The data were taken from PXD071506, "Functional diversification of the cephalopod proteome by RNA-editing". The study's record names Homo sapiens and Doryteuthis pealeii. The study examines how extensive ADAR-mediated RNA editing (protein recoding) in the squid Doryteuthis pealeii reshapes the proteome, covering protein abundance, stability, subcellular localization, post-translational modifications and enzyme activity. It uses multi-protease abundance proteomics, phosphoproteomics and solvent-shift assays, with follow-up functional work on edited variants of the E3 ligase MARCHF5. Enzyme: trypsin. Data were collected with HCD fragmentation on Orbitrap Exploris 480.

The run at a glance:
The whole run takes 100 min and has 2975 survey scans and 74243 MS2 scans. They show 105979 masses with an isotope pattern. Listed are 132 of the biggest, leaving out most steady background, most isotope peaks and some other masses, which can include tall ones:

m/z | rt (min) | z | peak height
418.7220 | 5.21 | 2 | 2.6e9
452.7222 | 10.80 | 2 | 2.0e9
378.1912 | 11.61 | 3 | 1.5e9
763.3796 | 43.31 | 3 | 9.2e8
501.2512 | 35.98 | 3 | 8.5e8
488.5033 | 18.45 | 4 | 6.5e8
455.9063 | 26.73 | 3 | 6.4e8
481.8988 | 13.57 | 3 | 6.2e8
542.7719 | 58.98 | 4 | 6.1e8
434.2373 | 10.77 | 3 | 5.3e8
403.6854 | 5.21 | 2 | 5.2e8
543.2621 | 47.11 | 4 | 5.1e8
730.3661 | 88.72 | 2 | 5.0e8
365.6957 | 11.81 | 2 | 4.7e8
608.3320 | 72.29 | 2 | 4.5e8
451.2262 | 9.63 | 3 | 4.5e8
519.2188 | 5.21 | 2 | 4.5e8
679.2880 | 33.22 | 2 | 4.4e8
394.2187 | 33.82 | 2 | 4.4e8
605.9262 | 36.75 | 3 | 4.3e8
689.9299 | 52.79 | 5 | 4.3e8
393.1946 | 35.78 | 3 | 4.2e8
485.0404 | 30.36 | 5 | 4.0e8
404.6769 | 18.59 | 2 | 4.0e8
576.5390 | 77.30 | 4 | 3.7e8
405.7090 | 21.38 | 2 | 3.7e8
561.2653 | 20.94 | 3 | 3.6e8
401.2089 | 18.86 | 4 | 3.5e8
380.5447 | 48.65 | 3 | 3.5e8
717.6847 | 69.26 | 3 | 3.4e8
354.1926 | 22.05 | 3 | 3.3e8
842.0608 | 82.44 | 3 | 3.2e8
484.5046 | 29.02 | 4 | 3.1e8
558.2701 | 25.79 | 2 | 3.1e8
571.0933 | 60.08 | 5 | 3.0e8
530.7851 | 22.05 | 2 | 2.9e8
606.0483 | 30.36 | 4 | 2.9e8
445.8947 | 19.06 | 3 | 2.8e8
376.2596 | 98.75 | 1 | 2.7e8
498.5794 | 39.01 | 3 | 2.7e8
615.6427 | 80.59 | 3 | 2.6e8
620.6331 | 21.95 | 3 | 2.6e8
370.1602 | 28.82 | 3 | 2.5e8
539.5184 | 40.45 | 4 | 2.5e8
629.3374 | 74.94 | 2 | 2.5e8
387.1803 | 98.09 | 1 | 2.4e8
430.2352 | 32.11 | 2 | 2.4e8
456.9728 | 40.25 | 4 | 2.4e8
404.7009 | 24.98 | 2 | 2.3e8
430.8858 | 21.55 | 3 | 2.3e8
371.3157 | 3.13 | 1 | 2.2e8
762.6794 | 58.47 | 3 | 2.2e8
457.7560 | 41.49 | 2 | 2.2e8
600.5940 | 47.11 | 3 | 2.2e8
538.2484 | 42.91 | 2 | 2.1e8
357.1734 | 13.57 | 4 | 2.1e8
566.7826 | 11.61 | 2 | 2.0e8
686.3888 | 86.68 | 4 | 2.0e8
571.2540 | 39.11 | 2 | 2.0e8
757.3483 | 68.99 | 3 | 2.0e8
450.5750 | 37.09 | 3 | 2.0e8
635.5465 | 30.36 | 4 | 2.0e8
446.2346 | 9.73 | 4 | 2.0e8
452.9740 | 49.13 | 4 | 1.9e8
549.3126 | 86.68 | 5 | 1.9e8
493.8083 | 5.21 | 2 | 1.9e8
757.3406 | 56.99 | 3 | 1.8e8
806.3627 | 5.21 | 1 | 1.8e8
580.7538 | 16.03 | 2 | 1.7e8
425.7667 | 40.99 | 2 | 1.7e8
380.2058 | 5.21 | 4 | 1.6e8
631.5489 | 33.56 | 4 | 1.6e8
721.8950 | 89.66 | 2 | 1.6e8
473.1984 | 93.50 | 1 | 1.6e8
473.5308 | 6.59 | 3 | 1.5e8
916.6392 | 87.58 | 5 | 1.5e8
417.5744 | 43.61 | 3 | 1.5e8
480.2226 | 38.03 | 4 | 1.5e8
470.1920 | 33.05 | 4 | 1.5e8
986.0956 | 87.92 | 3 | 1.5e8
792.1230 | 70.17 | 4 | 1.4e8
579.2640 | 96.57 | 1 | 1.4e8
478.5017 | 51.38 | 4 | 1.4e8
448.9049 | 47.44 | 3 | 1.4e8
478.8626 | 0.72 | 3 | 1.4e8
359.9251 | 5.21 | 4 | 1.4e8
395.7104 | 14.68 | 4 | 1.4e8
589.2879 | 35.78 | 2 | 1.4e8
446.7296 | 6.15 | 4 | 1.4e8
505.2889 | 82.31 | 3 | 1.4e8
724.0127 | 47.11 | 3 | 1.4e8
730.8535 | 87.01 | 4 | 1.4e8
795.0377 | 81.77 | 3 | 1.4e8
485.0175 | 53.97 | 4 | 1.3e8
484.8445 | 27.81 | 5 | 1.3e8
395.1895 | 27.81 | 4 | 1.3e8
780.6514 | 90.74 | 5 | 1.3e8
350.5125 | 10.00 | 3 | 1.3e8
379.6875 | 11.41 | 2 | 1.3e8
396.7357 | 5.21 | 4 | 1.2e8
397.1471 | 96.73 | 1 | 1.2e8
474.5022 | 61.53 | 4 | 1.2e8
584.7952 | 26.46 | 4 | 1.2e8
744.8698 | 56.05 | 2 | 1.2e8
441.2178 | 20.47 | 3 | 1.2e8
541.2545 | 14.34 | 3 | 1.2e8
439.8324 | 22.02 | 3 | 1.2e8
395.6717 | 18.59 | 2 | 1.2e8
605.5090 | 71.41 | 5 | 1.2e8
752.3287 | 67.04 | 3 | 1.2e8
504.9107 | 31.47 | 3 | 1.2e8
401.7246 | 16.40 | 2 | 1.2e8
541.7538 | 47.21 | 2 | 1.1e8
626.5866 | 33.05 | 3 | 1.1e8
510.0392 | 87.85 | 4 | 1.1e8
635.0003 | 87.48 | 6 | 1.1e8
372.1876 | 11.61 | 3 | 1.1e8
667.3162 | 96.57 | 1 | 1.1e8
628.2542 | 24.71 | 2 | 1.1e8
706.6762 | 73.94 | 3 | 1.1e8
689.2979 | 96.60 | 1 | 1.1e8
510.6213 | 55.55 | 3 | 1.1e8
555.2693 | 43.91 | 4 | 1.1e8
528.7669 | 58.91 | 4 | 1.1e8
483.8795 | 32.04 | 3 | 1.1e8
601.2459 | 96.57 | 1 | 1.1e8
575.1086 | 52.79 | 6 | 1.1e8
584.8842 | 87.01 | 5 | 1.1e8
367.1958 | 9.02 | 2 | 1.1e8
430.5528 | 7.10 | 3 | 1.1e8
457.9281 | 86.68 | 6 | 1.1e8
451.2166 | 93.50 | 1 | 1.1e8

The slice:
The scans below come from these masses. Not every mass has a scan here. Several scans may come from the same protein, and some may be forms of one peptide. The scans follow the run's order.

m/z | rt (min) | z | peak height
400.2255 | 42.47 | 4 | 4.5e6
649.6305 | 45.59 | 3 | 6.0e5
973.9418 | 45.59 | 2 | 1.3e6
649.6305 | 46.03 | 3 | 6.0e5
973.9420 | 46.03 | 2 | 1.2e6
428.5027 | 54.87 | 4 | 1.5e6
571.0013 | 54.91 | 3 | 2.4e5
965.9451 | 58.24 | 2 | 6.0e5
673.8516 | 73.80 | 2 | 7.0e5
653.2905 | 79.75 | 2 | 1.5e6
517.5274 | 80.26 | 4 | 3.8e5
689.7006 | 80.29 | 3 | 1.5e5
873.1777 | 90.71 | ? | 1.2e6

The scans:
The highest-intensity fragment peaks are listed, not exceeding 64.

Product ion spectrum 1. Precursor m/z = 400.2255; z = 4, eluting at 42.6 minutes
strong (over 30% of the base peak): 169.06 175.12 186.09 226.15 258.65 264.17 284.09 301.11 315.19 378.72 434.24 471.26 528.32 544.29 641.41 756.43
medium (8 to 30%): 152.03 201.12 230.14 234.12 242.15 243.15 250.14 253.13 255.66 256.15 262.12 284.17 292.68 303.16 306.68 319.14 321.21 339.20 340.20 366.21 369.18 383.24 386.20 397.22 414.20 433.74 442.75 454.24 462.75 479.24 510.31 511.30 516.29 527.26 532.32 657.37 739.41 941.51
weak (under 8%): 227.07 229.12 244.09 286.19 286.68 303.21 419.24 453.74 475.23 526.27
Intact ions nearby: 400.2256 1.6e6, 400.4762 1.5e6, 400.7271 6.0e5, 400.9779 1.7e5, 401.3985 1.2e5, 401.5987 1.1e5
Best match: no confident match

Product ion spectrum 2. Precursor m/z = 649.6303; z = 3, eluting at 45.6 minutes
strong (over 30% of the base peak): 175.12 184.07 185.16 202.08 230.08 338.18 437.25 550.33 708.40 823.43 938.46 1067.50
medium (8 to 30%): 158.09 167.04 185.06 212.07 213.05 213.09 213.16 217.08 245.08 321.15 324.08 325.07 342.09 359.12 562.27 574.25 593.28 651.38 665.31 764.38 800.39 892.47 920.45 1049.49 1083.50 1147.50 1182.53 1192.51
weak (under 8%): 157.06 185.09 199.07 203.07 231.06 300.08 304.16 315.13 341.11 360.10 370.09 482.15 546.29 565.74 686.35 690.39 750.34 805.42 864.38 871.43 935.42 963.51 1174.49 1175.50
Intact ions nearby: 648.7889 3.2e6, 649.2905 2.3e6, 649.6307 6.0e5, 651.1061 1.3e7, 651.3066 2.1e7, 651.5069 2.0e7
Best match: VIEGEGTNPDANGM(ox)LEER - 99%
Source protein: Kinesin-like protein unc-104 (B6RJZ4, Doryteuthis pealeii)
Fragment ions: y1 (175.12), a2 (185.16), b2 (213.16), y1-NH3 (158.09), y7-CH4SO (800.39), y10^2 (574.25), b11 (1083.50), y10 (1147.50), y6-CH4SO (686.35), y7 (864.38), y4 (546.29), y6 (750.34), y8 (935.42), y2 (304.16), y10-NH3^2 (565.74), y8-CH4SO (871.43)

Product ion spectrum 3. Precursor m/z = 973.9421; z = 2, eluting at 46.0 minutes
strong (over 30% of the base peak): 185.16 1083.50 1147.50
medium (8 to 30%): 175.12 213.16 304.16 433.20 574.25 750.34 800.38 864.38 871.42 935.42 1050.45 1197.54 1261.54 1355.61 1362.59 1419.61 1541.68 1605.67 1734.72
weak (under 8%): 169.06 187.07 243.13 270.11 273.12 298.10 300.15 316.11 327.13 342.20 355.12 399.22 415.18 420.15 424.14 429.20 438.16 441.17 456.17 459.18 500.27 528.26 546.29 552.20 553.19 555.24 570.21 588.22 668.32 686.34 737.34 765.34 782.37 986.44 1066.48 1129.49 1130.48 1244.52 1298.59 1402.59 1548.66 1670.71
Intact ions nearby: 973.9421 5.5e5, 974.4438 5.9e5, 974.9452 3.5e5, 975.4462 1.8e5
Same neutral mass as scan 2, in a different charge state and at about the same time. Shared peaks include scan 2's y1, y2, y4, y6, y7, y8, y10 and y10^2.
Best match: VIEGEGTNPDANGM(ox)LEER - 99%
Source protein: Kinesin-like protein unc-104 (B6RJZ4, Doryteuthis pealeii)
Fragment ions: y10 (1147.50), y10-CH4SO (1083.50), a2 (185.16), b2 (213.16), y11 (1261.54), y13 (1419.61), y8 (935.42), b12 (1197.54), y13-CH4SO (1355.61), y7 (864.38), y2 (304.16), y6 (750.34), y8-CH4SO (871.42), b8 (800.38), y15 (1605.67), y1 (175.12), y12 (1362.59), y15-CH4SO (1541.68), y9 (1050.45), y16 (1734.72), y10^2 (574.25), y3 (433.20), y6-CH4SO (686.34), y10-NH3 (1130.48), int. EG (187.07), y16-CH4SO (1670.71), y4 (546.29), b8-H2O (782.37), int. EGE-H2O (298.10), int. EGE (316.11), y12-CH4SO (1298.59), b7-H2O (668.32), b5 (528.26), b3 (342.20), y10-H2O (1129.49), b4 (399.22), int. IE (243.13), int. EG-H2O (169.06), int. NPD (327.13), y9-CH4SO (986.44), a5 (500.27), y11-NH3 (1244.52), y14 (1548.66), y13-NH3 (1402.59), int. GTN (273.12), int. IEGE (429.20), int. IEG (300.15)

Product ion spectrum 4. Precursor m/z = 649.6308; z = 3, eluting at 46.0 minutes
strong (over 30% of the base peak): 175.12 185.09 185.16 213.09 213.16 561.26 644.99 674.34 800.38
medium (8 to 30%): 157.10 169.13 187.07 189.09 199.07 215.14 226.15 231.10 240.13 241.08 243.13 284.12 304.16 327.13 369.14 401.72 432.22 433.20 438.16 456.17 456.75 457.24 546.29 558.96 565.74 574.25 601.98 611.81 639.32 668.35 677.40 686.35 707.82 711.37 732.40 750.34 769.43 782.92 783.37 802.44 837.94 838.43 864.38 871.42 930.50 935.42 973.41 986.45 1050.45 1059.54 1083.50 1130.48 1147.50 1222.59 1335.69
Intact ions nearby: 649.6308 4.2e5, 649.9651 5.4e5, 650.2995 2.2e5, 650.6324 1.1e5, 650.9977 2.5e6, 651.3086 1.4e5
Same neutral mass as scan 3, in a different charge state and at about the same time. The peaks in common include that scan's y3, y4, y6, y7, y8, y9, y10 and y10^2.
Best match: VIEGEGTNPDANGM(ox)LEER - 99%
Source protein: Kinesin-like protein unc-104 (B6RJZ4, Doryteuthis pealeii)
Fragment ions: a2 (185.16), y1 (175.12), b2 (213.16), b8 (800.38), b11 (1083.50), y2 (304.16), y6-CH4SO (686.35), y8-CH4SO (871.42), y8 (935.42), y10 (1147.50), y7 (864.38), y6 (750.34), y4 (546.29), y10^2 (574.25), y3 (433.20), y9 (1050.45), int. PDA (284.12), y9-CH4SO (986.45), y10-NH3 (1130.48), y10-NH3^2 (565.74), int. NPD (327.13)

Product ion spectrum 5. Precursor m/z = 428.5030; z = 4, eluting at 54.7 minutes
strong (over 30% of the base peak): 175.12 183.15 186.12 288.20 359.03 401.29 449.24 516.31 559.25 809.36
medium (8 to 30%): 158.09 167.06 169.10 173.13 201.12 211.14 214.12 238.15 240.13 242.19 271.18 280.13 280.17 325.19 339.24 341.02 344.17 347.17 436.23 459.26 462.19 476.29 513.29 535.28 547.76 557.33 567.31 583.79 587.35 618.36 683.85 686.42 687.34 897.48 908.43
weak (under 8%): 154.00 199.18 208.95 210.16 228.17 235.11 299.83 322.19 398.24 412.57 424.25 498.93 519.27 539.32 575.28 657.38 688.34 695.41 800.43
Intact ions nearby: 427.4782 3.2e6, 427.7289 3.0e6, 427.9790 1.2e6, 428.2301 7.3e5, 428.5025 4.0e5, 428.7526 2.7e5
Best match: KFSLPLKPIKPDGDR - 99%
Source protein: Kinesin-like protein unc-104 (B6RJZ4, Doryteuthis pealeii)
Fragment ions: y1 (175.12), y5 (559.25), y8^2 (449.24), y8 (897.48), int. PLK (339.24), y3 (347.17), y5^2 (280.13), y6 (687.34), y11^2 (618.36), y4 (462.19), y9^2 (513.29), y6^2 (344.17), y1-NH3 (158.09), b4-NH3 (459.26), b4 (476.29), b6 (686.42), y7 (800.43), y11^3 (412.57), y8^3 (299.83), precursor-NH3^4 (424.25)

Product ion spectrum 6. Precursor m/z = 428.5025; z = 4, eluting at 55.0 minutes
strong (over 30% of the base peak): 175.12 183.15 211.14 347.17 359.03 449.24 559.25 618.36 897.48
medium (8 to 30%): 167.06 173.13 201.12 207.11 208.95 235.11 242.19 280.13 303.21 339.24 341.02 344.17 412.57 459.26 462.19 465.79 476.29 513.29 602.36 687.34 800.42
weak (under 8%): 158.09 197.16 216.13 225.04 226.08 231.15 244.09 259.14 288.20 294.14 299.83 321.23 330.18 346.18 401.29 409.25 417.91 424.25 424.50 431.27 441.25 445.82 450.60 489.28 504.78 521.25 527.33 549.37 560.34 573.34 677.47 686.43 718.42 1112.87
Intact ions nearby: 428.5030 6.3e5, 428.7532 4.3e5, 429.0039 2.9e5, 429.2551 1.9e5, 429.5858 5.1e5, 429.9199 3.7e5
The same precursor as scan 5 and at about the same time. Shared peaks include scan 5's y6^2, y7, y8, y8^2, y8^3, y9^2, y11^2 and y11^3.
Best match: KFSLPLKPIKPDGDR - 99%
Source protein: Kinesin-like protein unc-104 (B6RJZ4, Doryteuthis pealeii)
Fragment ions: y5 (559.25), int. LP-CO (183.15), y1 (175.12), y8^2 (449.24), y8 (897.48), y3 (347.17), int. LP (211.14), y11^2 (618.36), y6 (687.34), int. PLK (339.24), y5^2 (280.13), y4 (462.19), y9^2 (513.29), y6^2 (344.17), y11^3 (412.57), int. SL-CO (173.13), int. FS (235.11), b4 (476.29), y7 (800.42), b4-NH3 (459.26), int. LK (242.19), int. FS-CO (207.11), int. SL (201.12), precursor-NH3^4 (424.25), y8^3 (299.83), precursor-NH3^4+i (424.50), int. PLKPI (549.37), b5 (573.34), b3-NH3 (346.18), y13^2 (718.42), y1-NH3 (158.09), y9-NH3^2 (504.78), b6 (686.43), int. PLKPIK (677.47), b2-NH3 (259.14)

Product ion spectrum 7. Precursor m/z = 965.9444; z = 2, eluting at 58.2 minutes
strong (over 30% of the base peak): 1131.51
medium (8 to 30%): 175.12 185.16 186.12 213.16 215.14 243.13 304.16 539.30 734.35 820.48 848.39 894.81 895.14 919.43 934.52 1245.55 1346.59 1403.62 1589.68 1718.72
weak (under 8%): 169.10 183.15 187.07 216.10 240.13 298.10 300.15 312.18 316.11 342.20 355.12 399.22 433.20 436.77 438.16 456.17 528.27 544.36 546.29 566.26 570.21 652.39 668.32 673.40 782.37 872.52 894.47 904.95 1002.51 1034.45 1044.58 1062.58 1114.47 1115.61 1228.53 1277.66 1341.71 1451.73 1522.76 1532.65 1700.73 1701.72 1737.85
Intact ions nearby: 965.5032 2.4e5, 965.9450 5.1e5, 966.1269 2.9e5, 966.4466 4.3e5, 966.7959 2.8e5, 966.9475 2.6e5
Compared with scan 2, the neutral mass is about 15.99 Da lighter. Shared peaks include that scan's b2, y1, y2 and y4. Shifted by that mass, divided by the ion's charge: that scan's y6 to 734.35, y7 to 848.39, y8 to 919.43, y10 to 1131.51, y10^2 to 566.26.
Best match: VIEGEGTNPDANGMLEER - 99%
Source protein: Kinesin-like protein unc-104 (B6RJZ4, Doryteuthis pealeii)
Fragment ions: y10 (1131.51), y13 (1403.62), y8 (919.43), a2 (185.16), y11 (1245.55), y1 (175.12), b2 (213.16), y6 (734.35), y7 (848.39), y15 (1589.68), int. IE-CO (215.14), y12 (1346.59), y16 (1718.72), int. IE (243.13), y2 (304.16), y4 (546.29), int. EG (187.07), y9 (1034.45), y3 (433.20), int. EGE-H2O (298.10), y10^2 (566.26), int. EGE (316.11), b4 (399.22), y10-NH3 (1114.47), int. IEG (300.15), y14 (1532.65), b7-H2O (668.32), y16-H2O+i (1701.72), y11-NH3 (1228.53), b5 (528.27), int. TN (216.10), y16-H2O (1700.73), b8-H2O (782.37), b3 (342.20)

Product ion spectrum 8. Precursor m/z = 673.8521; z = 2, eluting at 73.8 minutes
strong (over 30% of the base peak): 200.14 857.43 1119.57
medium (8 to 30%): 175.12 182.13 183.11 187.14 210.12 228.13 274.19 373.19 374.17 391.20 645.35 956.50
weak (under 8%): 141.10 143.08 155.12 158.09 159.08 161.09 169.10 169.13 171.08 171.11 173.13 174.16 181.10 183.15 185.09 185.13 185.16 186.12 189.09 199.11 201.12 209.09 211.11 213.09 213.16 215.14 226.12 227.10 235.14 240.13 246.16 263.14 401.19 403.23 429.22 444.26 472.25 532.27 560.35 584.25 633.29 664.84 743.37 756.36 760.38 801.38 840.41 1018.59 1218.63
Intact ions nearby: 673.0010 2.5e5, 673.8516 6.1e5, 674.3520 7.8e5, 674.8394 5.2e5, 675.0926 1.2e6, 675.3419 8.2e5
Best match: QVYVPDIEEVR - 99%
Source protein: Kinesin-like protein unc-104 (B6RJZ4, Doryteuthis pealeii)
Fragment ions: y7 (857.43), y9 (1119.57), a2 (200.14), y5 (645.35), y1 (175.12), b2 (228.13), b3-H2O (373.19), y8 (956.50), b2-H2O (210.12), b3 (391.20), y2 (274.19), b3-NH3 (374.17), y7^2 (429.22), int. PD (213.09), int. VY-CO (235.14), y6 (760.38), b4-H2O (472.25), precursor-H2O^2 (664.84), int. PD-CO (185.09), y7-NH3 (840.41), int. PDIEE (584.25), y3 (403.23), b2-NH3 (211.11), y1-NH3 (158.09), y4 (532.27), y10 (1218.63), int. VY (263.14)

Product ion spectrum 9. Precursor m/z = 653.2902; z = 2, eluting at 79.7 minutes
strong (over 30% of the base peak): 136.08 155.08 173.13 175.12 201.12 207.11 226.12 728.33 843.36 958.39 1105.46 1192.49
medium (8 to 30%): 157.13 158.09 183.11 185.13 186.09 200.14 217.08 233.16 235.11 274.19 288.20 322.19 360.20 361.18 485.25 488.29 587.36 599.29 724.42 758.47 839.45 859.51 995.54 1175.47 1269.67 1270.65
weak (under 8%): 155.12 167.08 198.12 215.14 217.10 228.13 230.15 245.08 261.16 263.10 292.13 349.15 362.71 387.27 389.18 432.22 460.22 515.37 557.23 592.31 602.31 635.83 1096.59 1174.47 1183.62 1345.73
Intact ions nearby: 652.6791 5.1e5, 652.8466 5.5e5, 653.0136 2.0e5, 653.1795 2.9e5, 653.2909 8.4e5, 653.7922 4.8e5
Best match: ISFDDENYFR - 99%
Source protein: Kinesin-like protein unc-104 (B6RJZ4, Doryteuthis pealeii)
Fragment ions: y9 (1192.49), y7 (958.39), y8 (1105.46), y6 (843.36), y1 (175.12), a2 (173.13), int. SF-CO (207.11), Y immonium (136.08), y5 (728.33), b2 (201.12), int. SF (235.11), y4 (599.29), y2 (322.19), b2-H2O (183.11), y9-NH3 (1175.47), y3 (485.25), y1-NH3 (158.09), int. DE-CO (217.08), int. SF-H2O (217.10), int. FD (263.10), y9-H2O (1174.47), int. DE (245.08)

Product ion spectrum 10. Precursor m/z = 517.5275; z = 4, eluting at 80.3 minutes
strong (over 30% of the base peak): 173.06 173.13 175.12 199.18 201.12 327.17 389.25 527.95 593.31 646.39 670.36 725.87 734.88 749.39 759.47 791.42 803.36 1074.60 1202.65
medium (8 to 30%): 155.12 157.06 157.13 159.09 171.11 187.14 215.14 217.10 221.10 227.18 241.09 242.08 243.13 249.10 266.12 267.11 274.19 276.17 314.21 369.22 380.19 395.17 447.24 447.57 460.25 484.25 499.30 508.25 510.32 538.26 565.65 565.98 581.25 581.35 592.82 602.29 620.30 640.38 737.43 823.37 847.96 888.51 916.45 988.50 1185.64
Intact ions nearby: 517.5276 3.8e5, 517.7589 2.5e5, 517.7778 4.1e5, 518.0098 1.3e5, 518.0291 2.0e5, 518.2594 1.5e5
Best match: GDSLIIEHQWELEKLTR - 99%
Source protein: Kinesin-like protein unc-104 (B6RJZ4, Doryteuthis pealeii)
Fragment ions: int. SL-CO (173.13), y10^2 (670.36), y11^2 (734.88), int. LI-CO (199.18), y1 (175.12), int. SL (201.12), y8 (1074.60), y12^2 (791.42), b2 (173.06), y9-NH3^2 (593.31), y9 (1202.65), y5 (646.39), y6 (759.47), y12^3 (527.95), y11-H2O^2 (725.87), y3 (389.25), y13^2 (847.96), y7 (888.51), int. LI (227.18), y9-H2O^2 (592.82), y2 (276.17), y13^3+i (565.98), int. HQ (266.12), W immonium (159.09), int. EH (267.11), int. EH-H2O (249.10), y13^3 (565.65), y10^3 (447.24), int. IEH (380.19), int. EHQW (581.25), int. LT-CO (187.14), int. IE (243.13), int. EHQ (395.17), int. LT (215.14), b3-H2O (242.08), int. SLI (314.21), int. IEHQ (508.25)

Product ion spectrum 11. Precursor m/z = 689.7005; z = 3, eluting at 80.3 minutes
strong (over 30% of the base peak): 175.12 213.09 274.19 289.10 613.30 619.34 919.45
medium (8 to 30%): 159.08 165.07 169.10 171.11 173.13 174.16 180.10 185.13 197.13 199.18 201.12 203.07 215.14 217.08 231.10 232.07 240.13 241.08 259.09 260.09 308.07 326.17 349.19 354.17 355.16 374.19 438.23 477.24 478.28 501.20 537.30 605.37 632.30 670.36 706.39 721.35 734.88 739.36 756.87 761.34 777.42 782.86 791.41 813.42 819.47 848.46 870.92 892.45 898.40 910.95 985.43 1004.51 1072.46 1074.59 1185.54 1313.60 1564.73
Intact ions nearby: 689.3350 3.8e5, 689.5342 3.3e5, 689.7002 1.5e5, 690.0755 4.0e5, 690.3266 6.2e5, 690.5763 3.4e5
The same neutral mass as scan 10, in a different charge state and at about the same time. Recurring here: scan 10's y1, y8, y10^2, y11^2 and y12^2.
Best match: GDSLIIEHQWELEKLTR - 90%
Source protein: Kinesin-like protein unc-104 (B6RJZ4, Doryteuthis pealeii)
Fragment ions: y1 (175.12), y10^2 (670.36), y12^2 (791.41), b4-H2O (355.16), y11^2 (734.88), y8 (1074.59), b3 (260.09)

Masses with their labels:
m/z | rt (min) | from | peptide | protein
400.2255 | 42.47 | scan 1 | unknown | -
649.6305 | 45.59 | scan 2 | VIEGEGTNPDANGM(ox)LEER | Kinesin-like protein unc-104 (B6RJZ4)
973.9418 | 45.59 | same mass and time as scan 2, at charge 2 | VIEGEGTNPDANGM(ox)LEER | Kinesin-like protein unc-104 (B6RJZ4)
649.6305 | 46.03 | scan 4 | VIEGEGTNPDANGM(ox)LEER | Kinesin-like protein unc-104 (B6RJZ4)
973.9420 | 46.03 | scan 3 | VIEGEGTNPDANGM(ox)LEER | Kinesin-like protein unc-104 (B6RJZ4)
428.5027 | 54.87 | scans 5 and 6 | KFSLPLKPIKPDGDR | Kinesin-like protein unc-104 (B6RJZ4)
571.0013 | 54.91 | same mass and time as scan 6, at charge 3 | KFSLPLKPIKPDGDR | Kinesin-like protein unc-104 (B6RJZ4)
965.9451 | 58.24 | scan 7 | VIEGEGTNPDANGMLEER | Kinesin-like protein unc-104 (B6RJZ4)
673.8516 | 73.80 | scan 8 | QVYVPDIEEVR | Kinesin-like protein unc-104 (B6RJZ4)
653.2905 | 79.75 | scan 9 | ISFDDENYFR | Kinesin-like protein unc-104 (B6RJZ4)
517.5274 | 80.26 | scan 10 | GDSLIIEHQWELEKLTR | Kinesin-like protein unc-104 (B6RJZ4)
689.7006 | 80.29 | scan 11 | GDSLIIEHQWELEKLTR | Kinesin-like protein unc-104 (B6RJZ4)
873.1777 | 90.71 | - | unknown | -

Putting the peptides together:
- Scans 2, 3, 4, 5, 6, 7, 8, 9, 10 and 11: 5 peptides of Kinesin-like protein unc-104 (B6RJZ4, Doryteuthis pealeii). These scans cover residues 904-913, 941-958, 1381-1397 and 1610-1635 of its 1753 residues.